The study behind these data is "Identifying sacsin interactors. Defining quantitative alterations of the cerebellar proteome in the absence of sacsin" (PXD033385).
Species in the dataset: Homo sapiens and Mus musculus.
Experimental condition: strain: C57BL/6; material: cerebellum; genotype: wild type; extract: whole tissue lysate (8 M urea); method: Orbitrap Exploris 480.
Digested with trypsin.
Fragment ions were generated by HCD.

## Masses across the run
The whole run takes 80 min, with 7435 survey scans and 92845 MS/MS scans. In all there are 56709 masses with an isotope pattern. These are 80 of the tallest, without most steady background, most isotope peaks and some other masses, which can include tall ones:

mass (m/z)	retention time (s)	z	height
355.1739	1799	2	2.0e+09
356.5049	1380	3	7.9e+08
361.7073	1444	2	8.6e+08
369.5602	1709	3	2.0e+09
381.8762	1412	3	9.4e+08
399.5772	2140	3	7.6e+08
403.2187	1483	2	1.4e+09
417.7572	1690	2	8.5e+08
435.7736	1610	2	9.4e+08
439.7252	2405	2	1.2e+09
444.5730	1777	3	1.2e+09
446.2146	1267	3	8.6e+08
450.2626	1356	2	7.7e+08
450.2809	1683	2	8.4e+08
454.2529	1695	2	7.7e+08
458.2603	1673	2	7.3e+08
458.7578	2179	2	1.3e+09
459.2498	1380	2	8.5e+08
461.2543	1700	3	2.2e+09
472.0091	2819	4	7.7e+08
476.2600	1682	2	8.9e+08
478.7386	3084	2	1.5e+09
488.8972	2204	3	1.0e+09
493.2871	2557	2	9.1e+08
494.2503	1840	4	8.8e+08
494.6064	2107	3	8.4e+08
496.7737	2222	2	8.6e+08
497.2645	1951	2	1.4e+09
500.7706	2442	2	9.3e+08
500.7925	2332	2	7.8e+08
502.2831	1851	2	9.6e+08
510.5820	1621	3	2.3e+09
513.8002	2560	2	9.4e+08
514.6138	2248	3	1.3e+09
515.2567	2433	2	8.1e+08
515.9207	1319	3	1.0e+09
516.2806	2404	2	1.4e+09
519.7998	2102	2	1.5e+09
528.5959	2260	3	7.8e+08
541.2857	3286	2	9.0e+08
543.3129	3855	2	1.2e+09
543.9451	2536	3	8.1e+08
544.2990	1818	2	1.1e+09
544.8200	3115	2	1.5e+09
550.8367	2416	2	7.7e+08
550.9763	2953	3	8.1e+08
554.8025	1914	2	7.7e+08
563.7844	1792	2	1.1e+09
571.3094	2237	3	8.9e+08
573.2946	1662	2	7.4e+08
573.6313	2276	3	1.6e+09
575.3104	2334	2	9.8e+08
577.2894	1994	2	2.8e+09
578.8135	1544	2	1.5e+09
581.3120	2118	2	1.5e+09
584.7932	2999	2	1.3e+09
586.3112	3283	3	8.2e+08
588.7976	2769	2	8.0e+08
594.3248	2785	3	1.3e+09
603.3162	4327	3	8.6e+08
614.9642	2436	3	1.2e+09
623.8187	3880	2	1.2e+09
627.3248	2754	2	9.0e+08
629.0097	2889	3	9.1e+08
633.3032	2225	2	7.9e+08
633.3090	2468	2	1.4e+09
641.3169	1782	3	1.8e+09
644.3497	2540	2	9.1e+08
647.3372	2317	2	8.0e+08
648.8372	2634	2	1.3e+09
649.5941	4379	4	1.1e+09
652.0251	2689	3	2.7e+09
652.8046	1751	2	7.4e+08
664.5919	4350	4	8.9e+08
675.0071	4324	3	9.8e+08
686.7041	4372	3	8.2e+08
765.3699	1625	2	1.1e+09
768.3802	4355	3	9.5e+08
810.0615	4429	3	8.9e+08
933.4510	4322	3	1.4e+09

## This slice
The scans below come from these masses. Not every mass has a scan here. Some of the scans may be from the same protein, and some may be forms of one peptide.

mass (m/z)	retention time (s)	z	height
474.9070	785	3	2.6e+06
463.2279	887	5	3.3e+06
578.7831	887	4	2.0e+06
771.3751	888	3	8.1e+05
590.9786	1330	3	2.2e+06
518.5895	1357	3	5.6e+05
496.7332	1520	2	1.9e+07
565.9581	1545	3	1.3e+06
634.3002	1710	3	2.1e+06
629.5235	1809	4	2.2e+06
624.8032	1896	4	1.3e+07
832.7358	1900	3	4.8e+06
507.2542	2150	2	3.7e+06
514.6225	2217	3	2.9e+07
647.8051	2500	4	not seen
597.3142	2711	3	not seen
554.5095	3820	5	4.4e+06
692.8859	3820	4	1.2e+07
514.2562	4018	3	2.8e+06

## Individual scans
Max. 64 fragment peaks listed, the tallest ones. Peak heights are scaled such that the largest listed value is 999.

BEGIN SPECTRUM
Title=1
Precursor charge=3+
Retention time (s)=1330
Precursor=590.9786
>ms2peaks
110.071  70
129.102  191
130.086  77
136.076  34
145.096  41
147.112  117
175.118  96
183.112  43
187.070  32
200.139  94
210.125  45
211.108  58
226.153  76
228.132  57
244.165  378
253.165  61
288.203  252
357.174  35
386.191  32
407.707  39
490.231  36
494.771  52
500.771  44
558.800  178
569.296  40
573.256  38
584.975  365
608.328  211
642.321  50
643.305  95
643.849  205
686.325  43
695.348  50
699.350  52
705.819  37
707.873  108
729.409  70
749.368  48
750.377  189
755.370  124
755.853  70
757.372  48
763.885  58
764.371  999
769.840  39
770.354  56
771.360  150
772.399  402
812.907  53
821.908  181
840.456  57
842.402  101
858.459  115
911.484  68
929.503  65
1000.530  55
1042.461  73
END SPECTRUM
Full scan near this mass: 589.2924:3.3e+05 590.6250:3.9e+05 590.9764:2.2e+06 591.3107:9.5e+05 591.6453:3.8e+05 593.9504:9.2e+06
Assignment: QVEQAVQTAPYR[Methyl]GGPR [moderate, 80%] or another sequence or form [very low, 20%]
Peak labels:
* 175.12 = y1
* 494.77 = y9²⁺
* 558.80 = y10²⁺
* 608.33 = y11²⁺
* 643.85 = y12²⁺
* 707.87 = y13²⁺
* 772.40 = y14²⁺
* 228.13 = b2
* 357.17 = b3
* 750.38 = b14²⁺
* 763.89 = y14-NH3²⁺
* 210.13 = b2-H2O
* 211.11 = b2-NH3
* 200.14 = a2
* 584.98 = parent-H2O³⁺
* 136.08 = imm(Y)

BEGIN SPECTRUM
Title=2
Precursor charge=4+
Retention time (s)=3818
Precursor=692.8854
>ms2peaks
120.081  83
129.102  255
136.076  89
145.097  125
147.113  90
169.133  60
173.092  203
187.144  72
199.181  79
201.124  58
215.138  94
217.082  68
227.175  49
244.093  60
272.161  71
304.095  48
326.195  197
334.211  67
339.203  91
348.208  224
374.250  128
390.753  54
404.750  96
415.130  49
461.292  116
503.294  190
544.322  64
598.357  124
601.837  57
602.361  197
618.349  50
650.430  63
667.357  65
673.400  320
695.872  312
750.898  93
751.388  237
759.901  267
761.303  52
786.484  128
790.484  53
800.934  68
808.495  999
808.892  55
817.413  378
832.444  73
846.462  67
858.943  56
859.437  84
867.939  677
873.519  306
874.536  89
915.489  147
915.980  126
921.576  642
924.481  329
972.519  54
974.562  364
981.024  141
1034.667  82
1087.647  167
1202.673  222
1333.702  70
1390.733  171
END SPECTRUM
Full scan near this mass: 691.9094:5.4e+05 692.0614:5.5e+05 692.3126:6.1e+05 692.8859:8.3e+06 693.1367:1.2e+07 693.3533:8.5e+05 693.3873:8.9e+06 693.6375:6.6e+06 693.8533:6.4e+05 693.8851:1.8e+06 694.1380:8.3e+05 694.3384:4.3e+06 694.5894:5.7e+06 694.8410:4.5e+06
Assignment: TAVKPTPIILTDQGMDLTSLAVEARK [very high, 99%]
Peak labels:
* 147.11 = y1
* 374.25 = y3
* 503.29 = y4
* 602.36 = y5
* 673.40 = y6
* 786.48 = y7
* 873.52 = y8
* 974.56 = y9
* 1087.65 = y10
* 544.32 = y10²⁺
* 1202.67 = y11
* 601.84 = y11²⁺
* 1333.70 = y12
* 667.36 = y12²⁺
* 1390.73 = y13
* 695.87 = y13²⁺
* 759.90 = y14²⁺
* 817.41 = y15²⁺
* 867.94 = y16²⁺
* 924.48 = y17²⁺
* 981.02 = y18²⁺
* 173.09 = b2
* 272.16 = b3
* 598.36 = b6
* 348.21 = b7²⁺
* 808.50 = b8
* 404.75 = b8²⁺
* 921.58 = b9
* 461.29 = b9²⁺
* 1034.67 = b10
* 129.10 = y1-H2O
* 750.90 = y14-H2O²⁺
* 751.39 = y14-NH3²⁺
* 972.52 = y18-NH3²⁺
* 339.20 = b7-H2O²⁺
* 790.48 = b8-H2O
* 832.44 = b16-H2O²⁺
* 145.10 = a2
* 187.14 = int LT-CO
* 199.18 = int II-CO
* 201.12 = int SL
* 215.14 = int LT
* 217.08 = int TD
* 227.18 = int II
* 244.09 = int DQ
* 304.10 = int GMD

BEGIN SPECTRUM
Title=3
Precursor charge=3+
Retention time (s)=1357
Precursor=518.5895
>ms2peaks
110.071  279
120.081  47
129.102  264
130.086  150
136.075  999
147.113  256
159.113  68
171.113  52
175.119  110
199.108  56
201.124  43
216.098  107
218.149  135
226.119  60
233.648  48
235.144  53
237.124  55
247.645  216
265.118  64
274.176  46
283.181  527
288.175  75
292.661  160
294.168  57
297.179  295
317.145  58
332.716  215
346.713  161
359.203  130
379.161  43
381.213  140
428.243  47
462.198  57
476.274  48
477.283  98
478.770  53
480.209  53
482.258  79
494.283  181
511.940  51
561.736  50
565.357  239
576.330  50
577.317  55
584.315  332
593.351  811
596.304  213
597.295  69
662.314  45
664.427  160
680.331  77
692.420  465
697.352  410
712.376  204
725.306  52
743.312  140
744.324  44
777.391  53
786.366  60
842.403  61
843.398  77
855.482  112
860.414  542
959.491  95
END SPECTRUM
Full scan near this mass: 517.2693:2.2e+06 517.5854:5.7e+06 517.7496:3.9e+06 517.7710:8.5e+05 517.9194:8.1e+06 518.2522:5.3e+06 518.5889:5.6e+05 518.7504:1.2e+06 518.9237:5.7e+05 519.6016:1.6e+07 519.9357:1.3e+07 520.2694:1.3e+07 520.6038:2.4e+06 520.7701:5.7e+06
Assignment: PLSGGDSEVGAPQPSR [moderate, 75%] or another sequence or form [very low, 25%]
Peak labels:
* 175.12 = y1
* 359.20 = y3
* 584.32 = y5
* 292.66 = y5²⁺
* 712.38 = y7
* 743.31 = b8
* 725.31 = b8-H2O

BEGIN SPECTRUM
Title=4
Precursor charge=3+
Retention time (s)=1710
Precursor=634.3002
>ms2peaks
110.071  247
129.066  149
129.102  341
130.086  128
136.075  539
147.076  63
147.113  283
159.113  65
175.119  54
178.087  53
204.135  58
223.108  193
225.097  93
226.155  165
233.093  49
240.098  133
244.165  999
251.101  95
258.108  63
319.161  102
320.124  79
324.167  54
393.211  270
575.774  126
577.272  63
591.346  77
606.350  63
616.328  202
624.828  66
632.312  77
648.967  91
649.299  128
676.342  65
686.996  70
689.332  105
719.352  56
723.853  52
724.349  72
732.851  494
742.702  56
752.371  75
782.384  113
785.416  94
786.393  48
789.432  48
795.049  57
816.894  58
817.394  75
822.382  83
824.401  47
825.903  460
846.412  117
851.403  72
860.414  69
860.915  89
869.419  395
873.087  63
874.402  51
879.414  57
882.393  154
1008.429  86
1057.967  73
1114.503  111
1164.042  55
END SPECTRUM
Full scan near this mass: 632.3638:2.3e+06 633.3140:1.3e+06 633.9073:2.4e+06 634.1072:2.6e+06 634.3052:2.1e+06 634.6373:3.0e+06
Assignment: YSSVSNIYSDHRYGPR [very high, 99%]
Peak labels:
* 175.12 = y1
* 785.42 = y6
* 393.21 = y6²⁺
* 575.77 = y9²⁺
* 632.31 = y10²⁺
* 689.33 = y11²⁺
* 732.85 = y12²⁺
* 782.38 = y13²⁺
* 825.90 = y14²⁺
* 869.42 = y15²⁺
* 251.10 = b2
* 723.85 = y12-H2O²⁺
* 816.89 = y14-H2O²⁺
* 817.39 = y14-NH3²⁺
* 860.41 = y15-H2O²⁺
* 233.09 = b2-H2O
* 320.12 = b3-H2O
* 223.11 = a2
* 110.07 = imm(H)
* 136.08 = imm(Y)
* 724.35 = y12-H2O²⁺ iso1
* 860.92 = y15-H2O²⁺ iso1

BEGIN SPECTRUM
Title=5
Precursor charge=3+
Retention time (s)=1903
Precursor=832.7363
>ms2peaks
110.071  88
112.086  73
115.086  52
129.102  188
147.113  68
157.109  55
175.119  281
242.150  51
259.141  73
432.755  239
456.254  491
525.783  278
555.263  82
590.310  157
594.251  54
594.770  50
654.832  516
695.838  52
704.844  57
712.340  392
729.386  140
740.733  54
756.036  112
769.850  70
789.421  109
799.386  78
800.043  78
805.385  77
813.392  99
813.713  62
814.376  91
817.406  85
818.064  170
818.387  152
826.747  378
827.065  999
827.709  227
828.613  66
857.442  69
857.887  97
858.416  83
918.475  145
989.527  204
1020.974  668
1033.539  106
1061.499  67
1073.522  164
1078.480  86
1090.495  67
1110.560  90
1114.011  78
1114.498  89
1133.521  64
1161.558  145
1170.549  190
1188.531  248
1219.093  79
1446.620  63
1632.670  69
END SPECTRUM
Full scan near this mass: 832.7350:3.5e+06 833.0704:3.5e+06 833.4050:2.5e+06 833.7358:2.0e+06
Assignment: RIADSSVQTDDEEGEGRYLVTR [very high, 99%]
Peak labels:
* 175.12 = y1
* 432.76 = y7²⁺
* 525.78 = y9²⁺
* 590.31 = y10²⁺
* 654.83 = y11²⁺
* 712.34 = y12²⁺
* 769.85 = y13²⁺
* 1020.97 = y18²⁺
* 1078.48 = y19²⁺
* 1114.01 = y20²⁺
* 1170.55 = y21²⁺
* 456.25 = b4
* 729.39 = b7
* 857.44 = b8
* 1073.52 = b10
* 1188.53 = b11
* 594.77 = b11²⁺
* 1446.62 = b13
* 1632.67 = b15
* 1061.50 = b19²⁺
* 1161.56 = b21²⁺
* 157.11 = y1-H2O
* 259.14 = y2-NH3
* 1033.54 = y9-NH3
* 826.75 = parent-H2O³⁺
* 827.07 = parent-NH3³⁺
* 112.09 = imm(R-NH3)

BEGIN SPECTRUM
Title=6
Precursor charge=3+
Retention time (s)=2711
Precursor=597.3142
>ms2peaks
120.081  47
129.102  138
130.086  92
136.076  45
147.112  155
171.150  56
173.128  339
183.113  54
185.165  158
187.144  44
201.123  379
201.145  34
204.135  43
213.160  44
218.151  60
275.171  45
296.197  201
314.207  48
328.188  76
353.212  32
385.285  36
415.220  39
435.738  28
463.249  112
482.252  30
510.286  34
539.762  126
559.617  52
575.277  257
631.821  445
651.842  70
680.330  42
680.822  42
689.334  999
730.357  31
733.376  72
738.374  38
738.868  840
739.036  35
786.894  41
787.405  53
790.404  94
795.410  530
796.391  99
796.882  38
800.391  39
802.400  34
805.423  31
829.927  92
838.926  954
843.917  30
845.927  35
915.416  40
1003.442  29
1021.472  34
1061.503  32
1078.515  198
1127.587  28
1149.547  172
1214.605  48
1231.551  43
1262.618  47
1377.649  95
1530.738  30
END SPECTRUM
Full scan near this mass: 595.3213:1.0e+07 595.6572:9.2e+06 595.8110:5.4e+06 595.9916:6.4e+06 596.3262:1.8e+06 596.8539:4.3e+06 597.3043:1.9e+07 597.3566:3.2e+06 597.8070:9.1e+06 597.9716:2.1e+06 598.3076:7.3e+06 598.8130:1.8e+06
Assignment: ISLVDLAGSERADSTGAK [very high, 99%]
Peak labels:
* 147.11 = y1
* 218.15 = y2
* 275.17 = y3
* 463.25 = y5
* 805.42 = y8
* 1078.52 = y11
* 539.76 = y11²⁺
* 1149.55 = y12
* 575.28 = y12²⁺
* 1262.62 = y13
* 631.82 = y13²⁺
* 1377.65 = y14
* 689.33 = y14²⁺
* 738.87 = y15²⁺
* 795.41 = y16²⁺
* 838.93 = y17²⁺
* 559.62 = y17³⁺
* 201.12 = b2
* 314.21 = b3
* 786.89 = b16²⁺
* 129.10 = y1-H2O
* 130.09 = y1-NH3
* 787.41 = y8-H2O
* 680.33 = y14-H2O²⁺
* 680.82 = y14-NH3²⁺
* 730.36 = y15-NH3²⁺
* 829.93 = y17-H2O²⁺
* 183.11 = b2-H2O
* 296.20 = b3-H2O
* 510.29 = b5-H2O
* 173.13 = a2
* 185.17 = int LV-CO
* 213.16 = int LV
* 328.19 = int LVD
* 415.22 = int SLVD

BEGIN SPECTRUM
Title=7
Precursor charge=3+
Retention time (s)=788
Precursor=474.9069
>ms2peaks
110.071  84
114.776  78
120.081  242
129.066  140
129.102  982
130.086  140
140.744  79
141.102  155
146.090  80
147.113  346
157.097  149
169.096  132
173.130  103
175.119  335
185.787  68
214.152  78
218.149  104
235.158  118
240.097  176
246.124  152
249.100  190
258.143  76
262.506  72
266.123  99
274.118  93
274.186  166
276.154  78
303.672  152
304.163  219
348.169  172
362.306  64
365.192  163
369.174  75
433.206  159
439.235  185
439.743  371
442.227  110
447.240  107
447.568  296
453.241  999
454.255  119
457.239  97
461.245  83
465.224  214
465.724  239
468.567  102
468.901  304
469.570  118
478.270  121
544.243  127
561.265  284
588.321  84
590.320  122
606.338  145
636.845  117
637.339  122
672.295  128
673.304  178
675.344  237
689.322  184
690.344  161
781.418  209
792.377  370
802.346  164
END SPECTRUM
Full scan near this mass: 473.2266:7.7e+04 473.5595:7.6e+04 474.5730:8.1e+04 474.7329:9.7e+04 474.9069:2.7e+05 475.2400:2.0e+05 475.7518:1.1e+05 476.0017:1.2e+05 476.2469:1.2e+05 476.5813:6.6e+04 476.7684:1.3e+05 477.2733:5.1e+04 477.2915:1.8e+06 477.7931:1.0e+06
Assignment: QHVLQQQQEER [very high, 99%]
Peak labels:
* 175.12 = y1
* 304.16 = y2
* 433.21 = y3
* 561.27 = y4
* 689.32 = y5
* 266.12 = b2
* 365.19 = b3
* 606.34 = b5
* 303.67 = b5²⁺
* 544.24 = y4-NH3
* 672.30 = y5-NH3
* 249.10 = b2-NH3
* 348.17 = b3-NH3
* 461.25 = b4-NH3
* 588.32 = b5-H2O
* 468.90 = parent-H2O³⁺
* 110.07 = imm(H)

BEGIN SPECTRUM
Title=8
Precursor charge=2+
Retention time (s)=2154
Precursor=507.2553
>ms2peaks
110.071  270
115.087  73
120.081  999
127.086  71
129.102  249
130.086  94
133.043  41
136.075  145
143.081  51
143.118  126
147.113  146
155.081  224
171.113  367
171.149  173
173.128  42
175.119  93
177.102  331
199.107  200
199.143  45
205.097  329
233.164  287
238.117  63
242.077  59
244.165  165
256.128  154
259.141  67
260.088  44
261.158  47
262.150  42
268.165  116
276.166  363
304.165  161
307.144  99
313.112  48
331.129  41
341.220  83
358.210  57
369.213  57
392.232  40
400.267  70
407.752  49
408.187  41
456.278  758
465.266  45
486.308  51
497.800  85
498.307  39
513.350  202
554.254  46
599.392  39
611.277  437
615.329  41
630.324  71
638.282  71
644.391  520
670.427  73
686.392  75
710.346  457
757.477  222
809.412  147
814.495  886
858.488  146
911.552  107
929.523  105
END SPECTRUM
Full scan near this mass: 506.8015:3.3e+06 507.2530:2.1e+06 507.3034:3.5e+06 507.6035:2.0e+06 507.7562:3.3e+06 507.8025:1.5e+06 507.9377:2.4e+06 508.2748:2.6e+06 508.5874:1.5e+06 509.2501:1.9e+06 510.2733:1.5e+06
Assignment: GFVVGYDTR [very high, 99%]
Peak labels:
* 175.12 = y1
* 276.17 = y2
* 554.25 = y4
* 611.28 = y5
* 710.35 = y6
* 809.41 = y7
* 205.10 = b2
* 304.17 = b3
* 259.14 = y2-NH3
* 177.10 = a2
* 120.08 = imm(F)
* 136.08 = imm(Y)

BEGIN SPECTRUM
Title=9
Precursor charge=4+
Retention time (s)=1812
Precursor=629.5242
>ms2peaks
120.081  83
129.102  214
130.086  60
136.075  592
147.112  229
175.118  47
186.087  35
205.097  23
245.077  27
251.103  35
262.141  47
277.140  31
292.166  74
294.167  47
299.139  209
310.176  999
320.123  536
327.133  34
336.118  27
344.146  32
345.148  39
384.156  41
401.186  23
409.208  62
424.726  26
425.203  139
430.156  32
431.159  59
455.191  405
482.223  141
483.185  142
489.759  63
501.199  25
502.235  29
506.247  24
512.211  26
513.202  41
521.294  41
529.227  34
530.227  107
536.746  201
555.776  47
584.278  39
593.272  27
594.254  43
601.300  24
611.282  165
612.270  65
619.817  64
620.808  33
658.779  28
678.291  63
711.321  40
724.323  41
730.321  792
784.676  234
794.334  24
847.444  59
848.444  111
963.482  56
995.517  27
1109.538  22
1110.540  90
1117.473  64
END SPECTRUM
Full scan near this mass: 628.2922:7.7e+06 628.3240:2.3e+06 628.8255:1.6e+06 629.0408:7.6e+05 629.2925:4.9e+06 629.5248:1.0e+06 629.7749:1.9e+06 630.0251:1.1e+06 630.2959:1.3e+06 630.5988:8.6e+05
Assignment: YYGVSSRDAAEEDERMYGSSSR [high, 90%]
Peak labels:
* 175.12 = y1
* 536.75 = y9²⁺
* 594.25 = y10²⁺
* 658.78 = y11²⁺
* 794.33 = y14²⁺
* 678.29 = y18³⁺
* 711.32 = y19³⁺
* 730.32 = y20³⁺
* 784.68 = y21³⁺
* 327.13 = b2
* 384.16 = b3
* 299.14 = a2
* 136.08 = imm(Y)
Likely co-fragmented peptide: HRPDLIDFDK (2+, m/z 628.32): y1 147.11, y2 262.14, b2 294.17, y3 409.21, b4 506.25, b7 847.44, b9 1109.54

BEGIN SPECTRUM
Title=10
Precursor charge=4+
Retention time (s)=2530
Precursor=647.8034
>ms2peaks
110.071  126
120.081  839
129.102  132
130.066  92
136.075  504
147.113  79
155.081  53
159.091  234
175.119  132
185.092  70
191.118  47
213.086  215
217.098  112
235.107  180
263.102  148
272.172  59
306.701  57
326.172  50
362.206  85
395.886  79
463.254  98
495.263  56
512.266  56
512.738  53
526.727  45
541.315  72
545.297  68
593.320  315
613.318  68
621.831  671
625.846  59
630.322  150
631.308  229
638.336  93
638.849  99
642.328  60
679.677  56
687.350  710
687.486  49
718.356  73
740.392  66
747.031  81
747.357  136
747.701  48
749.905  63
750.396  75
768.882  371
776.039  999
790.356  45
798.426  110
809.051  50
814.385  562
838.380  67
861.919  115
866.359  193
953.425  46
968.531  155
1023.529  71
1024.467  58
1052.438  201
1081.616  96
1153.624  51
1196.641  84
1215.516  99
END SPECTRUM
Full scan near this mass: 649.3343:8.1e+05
Assignment: FDSSDRSAWYMGPVTRQEAQTR [very high, 99%]
Peak labels:
* 175.12 = y1
* 495.26 = y8²⁺
* 593.32 = y10²⁺
* 395.89 = y10³⁺
* 621.83 = y11²⁺
* 687.35 = y12²⁺
* 768.88 = y13²⁺
* 861.92 = y14²⁺
* 679.68 = y17³⁺
* 747.03 = y19³⁺
* 776.04 = y20³⁺
* 814.39 = y21³⁺
* 263.10 = b2
* 866.36 = b8
* 1052.44 = b9
* 526.73 = b9²⁺
* 1215.52 = b10
* 613.32 = y11-NH3²⁺
* 235.11 = a2
* 155.08 = int GP
* 120.08 = imm(F)
* 136.08 = imm(Y)
* 159.09 = imm(W)

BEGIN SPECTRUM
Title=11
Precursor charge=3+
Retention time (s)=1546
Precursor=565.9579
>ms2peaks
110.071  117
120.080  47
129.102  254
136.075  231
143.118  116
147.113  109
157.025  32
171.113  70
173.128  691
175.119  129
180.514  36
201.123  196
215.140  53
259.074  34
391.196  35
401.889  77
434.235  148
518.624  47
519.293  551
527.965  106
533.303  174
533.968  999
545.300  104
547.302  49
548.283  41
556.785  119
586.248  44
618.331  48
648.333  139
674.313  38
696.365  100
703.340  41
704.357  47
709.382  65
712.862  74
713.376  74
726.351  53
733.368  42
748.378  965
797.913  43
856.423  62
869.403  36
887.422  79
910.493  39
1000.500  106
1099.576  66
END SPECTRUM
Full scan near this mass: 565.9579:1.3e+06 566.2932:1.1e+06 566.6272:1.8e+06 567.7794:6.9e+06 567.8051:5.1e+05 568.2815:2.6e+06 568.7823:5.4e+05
Assignment: TVAEGRGDTLYVGTTR [very high, 99%]
Peak labels:
* 175.12 = y1
* 434.24 = y4
* 533.30 = y5
* 696.37 = y6
* 910.49 = y8
* 648.33 = y12²⁺
* 712.86 = y13²⁺
* 748.38 = y14²⁺
* 797.91 = y15²⁺
* 201.12 = b2
* 887.42 = b9
* 1000.50 = b10
* 869.40 = b9-H2O
* 173.13 = a2
* 143.12 = int VA-CO
* 171.11 = int VA
* 215.14 = int TL
* 136.08 = imm(Y)

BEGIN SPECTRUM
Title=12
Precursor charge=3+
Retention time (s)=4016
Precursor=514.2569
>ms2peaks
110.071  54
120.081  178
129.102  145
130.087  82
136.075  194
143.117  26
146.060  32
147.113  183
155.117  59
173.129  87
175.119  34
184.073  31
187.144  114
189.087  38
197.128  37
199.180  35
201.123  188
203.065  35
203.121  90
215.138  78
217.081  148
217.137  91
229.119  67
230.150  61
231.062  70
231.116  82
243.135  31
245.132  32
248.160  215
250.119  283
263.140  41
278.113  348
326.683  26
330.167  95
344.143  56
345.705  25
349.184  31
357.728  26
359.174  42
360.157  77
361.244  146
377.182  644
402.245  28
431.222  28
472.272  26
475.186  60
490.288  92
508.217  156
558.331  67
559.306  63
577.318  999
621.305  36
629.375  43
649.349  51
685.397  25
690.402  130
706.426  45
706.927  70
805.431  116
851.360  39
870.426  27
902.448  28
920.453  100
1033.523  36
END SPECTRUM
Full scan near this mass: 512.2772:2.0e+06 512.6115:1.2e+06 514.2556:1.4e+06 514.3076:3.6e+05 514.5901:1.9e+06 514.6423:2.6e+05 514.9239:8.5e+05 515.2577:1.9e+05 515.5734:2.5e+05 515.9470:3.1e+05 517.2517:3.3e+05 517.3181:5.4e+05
Assignment: NYVMIDDISELTK [very high, 99%]
Peak labels:
* 147.11 = y1
* 248.16 = y2
* 361.24 = y3
* 490.29 = y4
* 577.32 = y5
* 690.40 = y6
* 345.71 = y6²⁺
* 805.43 = y7
* 920.45 = y8
* 278.11 = b2
* 377.18 = b3
* 508.22 = b4
* 621.31 = b5
* 851.36 = b7
* 129.10 = y1-H2O
* 130.09 = y1-NH3
* 230.15 = y2-H2O
* 472.27 = y4-H2O
* 559.31 = y5-H2O
* 902.45 = y8-H2O
* 359.17 = b3-H2O
* 360.16 = b3-NH3
* 250.12 = a2
* 349.18 = a3
* 173.13 = int IS-CO
* 187.14 = int LT-CO
* 189.09 = int SE-CO
* 197.13 = int LT-H2O
* 201.12 = int IS
* 203.07 = int DD-CO
* 203.12 = int VM-CO
* 215.14 = int LT
* 217.08 = int SE
* 217.14 = int MI-CO
* 229.12 = int ID
* 231.06 = int DD
* 231.12 = int VM
* 243.14 = int EL
* 245.13 = int MI
* 263.14 = int YV
* 330.17 = int ISE
* 344.14 = int IDD
* 475.19 = int MIDD
* 136.08 = imm(Y)

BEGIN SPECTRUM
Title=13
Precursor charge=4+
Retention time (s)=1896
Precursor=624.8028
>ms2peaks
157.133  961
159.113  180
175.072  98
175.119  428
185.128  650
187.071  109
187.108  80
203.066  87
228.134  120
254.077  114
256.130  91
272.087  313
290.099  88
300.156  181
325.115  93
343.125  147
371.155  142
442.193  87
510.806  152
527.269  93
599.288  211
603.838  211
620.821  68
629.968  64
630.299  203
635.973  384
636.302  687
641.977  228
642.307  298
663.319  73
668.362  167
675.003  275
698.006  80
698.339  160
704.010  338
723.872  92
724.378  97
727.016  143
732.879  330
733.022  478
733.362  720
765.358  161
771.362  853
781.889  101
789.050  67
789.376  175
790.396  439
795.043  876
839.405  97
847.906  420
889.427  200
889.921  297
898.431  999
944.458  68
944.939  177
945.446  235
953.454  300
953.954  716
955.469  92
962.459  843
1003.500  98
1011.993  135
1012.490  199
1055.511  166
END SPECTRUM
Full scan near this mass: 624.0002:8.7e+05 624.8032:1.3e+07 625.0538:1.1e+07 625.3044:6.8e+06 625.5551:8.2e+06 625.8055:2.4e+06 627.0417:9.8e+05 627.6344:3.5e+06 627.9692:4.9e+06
Assignment: IADSSVQTDDEEGEGRYLVTRR [very high, 99%]
Peak labels:
* 175.12 = y1
* 510.81 = y8²⁺
* 603.84 = y10²⁺
* 668.36 = y11²⁺
* 732.88 = y12²⁺
* 790.40 = y13²⁺
* 527.27 = y13³⁺
* 847.91 = y14²⁺
* 898.43 = y15²⁺
* 599.29 = y15³⁺
* 962.46 = y16²⁺
* 641.98 = y16³⁺
* 1011.99 = y17²⁺
* 675.00 = y17³⁺
* 1055.51 = y18²⁺
* 704.01 = y18³⁺
* 733.02 = y19³⁺
* 771.36 = y20³⁺
* 795.04 = y21³⁺
* 185.13 = b2
* 300.16 = b3
* 723.87 = y12-H2O²⁺
* 781.89 = y13-NH3²⁺
* 839.41 = y14-NH3²⁺
* 889.43 = y15-H2O²⁺
* 889.92 = y15-NH3²⁺
* 953.45 = y16-H2O²⁺
* 953.95 = y16-NH3²⁺
* 157.13 = a2
* 159.11 = int SV-CO
* 175.07 = int SS
* 187.07 = int AD
* 187.11 = int SV
* 203.07 = int DS
* 228.13 = int VQ
* 272.09 = int DSS-H2O
* 290.10 = int DSS
* 642.31 = y16³⁺ iso1
* 724.38 = y12-H2O²⁺ iso1
* 733.36 = y19³⁺ iso1
* 1012.49 = y17²⁺ iso1

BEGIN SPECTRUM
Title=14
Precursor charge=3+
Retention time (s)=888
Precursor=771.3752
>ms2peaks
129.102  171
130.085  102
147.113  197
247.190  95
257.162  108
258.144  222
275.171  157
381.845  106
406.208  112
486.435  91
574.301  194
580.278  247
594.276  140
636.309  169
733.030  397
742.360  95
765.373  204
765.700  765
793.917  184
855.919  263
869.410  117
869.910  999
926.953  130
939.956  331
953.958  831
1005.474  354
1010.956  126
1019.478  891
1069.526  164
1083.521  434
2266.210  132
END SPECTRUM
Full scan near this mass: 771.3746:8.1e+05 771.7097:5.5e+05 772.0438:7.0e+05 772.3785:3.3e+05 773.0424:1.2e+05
Assignment: DMGRHEARPHPQASPAPAMQK [high, 90%]
Peak labels:
* 147.11 = y1
* 275.17 = y2
* 406.21 = y3
* 574.30 = y5
* 793.92 = y15²⁺
* 926.95 = y17²⁺
* 733.03 = y20³⁺
* 594.28 = b10²⁺
* 742.36 = b13²⁺
* 869.91 = b16²⁺
* 953.96 = b18²⁺
* 1019.48 = b19²⁺
* 129.10 = y1-H2O
* 130.09 = y1-NH3
* 257.16 = y2-H2O
* 258.14 = y2-NH3
* 1010.96 = b19-NH3²⁺
* 765.37 = parent-H2O³⁺
* 765.70 = parent-NH3³⁺

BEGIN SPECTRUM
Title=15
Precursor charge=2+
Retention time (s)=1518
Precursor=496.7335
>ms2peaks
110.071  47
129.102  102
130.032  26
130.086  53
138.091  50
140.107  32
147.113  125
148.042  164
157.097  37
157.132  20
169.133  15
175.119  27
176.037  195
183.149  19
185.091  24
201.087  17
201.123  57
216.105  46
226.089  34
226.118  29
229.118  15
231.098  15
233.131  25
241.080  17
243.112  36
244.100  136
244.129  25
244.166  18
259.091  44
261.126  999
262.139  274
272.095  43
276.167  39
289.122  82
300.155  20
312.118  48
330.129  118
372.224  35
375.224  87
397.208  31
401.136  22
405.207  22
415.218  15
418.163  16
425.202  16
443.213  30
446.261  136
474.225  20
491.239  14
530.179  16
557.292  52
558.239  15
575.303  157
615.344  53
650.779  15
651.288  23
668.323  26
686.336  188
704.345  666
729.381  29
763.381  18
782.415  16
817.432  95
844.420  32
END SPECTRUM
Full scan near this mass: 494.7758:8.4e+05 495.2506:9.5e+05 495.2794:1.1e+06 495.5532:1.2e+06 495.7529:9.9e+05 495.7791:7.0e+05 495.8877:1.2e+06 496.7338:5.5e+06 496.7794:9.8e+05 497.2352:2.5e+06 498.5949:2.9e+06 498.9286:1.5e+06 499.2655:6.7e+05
Assignment: [Acetyl]-M[Oxidation]VEEEVAK [very high, 98%]
Peak labels:
* 147.11 = y1
* 446.26 = y4
* 575.30 = y5
* 704.35 = y6
* 289.12 = b2
* 418.16 = b3
* 129.10 = y1-H2O
* 130.09 = y1-NH3
* 201.12 = y2-NH3
* 557.29 = y5-H2O
* 686.34 = y6-H2O
* 261.13 = a2
* 229.12 = int VE
* 231.10 = int EE-CO
* 241.08 = int EE-H2O
* 259.09 = int EE
* 300.16 = int EVA

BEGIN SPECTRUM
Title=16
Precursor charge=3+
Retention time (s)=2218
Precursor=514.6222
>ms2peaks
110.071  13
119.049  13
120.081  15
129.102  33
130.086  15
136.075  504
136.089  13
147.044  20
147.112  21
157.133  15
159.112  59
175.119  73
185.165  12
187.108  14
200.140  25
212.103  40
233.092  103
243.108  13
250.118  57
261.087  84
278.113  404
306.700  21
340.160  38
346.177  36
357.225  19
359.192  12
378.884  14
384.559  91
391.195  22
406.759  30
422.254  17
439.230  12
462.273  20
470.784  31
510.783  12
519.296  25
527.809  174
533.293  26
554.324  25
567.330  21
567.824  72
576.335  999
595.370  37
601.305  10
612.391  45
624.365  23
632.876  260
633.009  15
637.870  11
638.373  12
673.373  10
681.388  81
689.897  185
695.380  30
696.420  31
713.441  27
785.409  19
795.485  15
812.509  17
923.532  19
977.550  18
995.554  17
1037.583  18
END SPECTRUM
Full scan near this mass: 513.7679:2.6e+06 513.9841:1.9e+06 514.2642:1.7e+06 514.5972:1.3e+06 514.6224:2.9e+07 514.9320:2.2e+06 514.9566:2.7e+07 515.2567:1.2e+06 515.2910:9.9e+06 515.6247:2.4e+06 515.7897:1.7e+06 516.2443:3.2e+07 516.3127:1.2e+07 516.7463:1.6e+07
Assignment: YNLPNQVTPLARR [very high, 99%]
Peak labels:
* 175.12 = y1
* 612.39 = y5
* 306.70 = y5²⁺
* 713.44 = y6
* 357.23 = y6²⁺
* 812.51 = y7
* 406.76 = y7²⁺
* 470.78 = y8²⁺
* 527.81 = y9²⁺
* 576.34 = y10²⁺
* 384.56 = y10³⁺
* 632.88 = y11²⁺
* 422.25 = y11³⁺
* 689.90 = y12²⁺
* 278.11 = b2
* 391.20 = b3
* 595.37 = y5-NH3
* 696.42 = y6-NH3
* 795.49 = y7-NH3
* 923.53 = y8-NH3
* 462.27 = y8-NH3²⁺
* 1037.58 = y9-NH3
* 519.30 = y9-NH3²⁺
* 567.33 = y10-H2O²⁺
* 567.82 = y10-NH3²⁺
* 624.37 = y11-NH3²⁺
* 681.39 = y12-NH3²⁺
* 261.09 = b2-NH3
* 250.12 = a2
* 212.10 = int PN
* 243.11 = int NQ
* 340.16 = int PNQ
* 439.23 = int NLPN
* 136.08 = imm(Y)

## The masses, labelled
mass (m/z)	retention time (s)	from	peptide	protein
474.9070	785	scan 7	QHVLQQQQEER	Bsn
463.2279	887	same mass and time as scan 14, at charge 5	DMGRHEARPHPQASPAPAMQK	Bsn
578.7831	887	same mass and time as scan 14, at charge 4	DMGRHEARPHPQASPAPAMQK	Bsn
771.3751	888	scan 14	DMGRHEARPHPQASPAPAMQK	Bsn
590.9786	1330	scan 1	QVEQAVQTAPYR[Methyl]GGPR (uncertain)	Bsn, if the peptide is right
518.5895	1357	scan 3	PLSGGDSEVGAPQPSR (uncertain)	Bsn, if the peptide is right
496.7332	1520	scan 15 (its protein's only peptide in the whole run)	[Acetyl]-M[Oxidation]VEEEVAK	Dmrtc1 (rests on one peptide)
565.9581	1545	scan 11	TVAEGRGDTLYVGTTR	Eml2
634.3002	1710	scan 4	YSSVSNIYSDHRYGPR	Bsn
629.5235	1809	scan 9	YYGVSSRDAAEEDERMYGSSSR	Bsn
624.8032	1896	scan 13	IADSSVQTDDEEGEGRYLVTRR	Bsn
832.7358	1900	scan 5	RIADSSVQTDDEEGEGRYLVTR	Bsn
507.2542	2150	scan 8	GFVVGYDTR	Pgm2l1
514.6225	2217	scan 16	YNLPNQVTPLARR	Bsn
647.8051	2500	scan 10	FDSSDRSAWYMGPVTRQEAQTR	Crkl
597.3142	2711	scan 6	ISLVDLAGSERADSTGAK	Kif1a (or a close relative)
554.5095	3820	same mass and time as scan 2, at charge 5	TAVKPTPIILTDQGMDLTSLAVEARK	Bsn
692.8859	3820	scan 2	TAVKPTPIILTDQGMDLTSLAVEARK	Bsn
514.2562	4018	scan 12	NYVMIDDISELTK	Bsn

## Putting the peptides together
- Scans 2, 4, 5, 7, 9, 12, 13, 14 and 16: 9 peptides of Protein bassoon (Bsn, O88737). These scans cover residues 1673-1698, 1807-1819, 2066-2081, 2432-2442, 2587-2609, 3239-3251, 3431-3452 and 3682-3702 of its 3942 residues. Scans 1 and 3 may belong here too.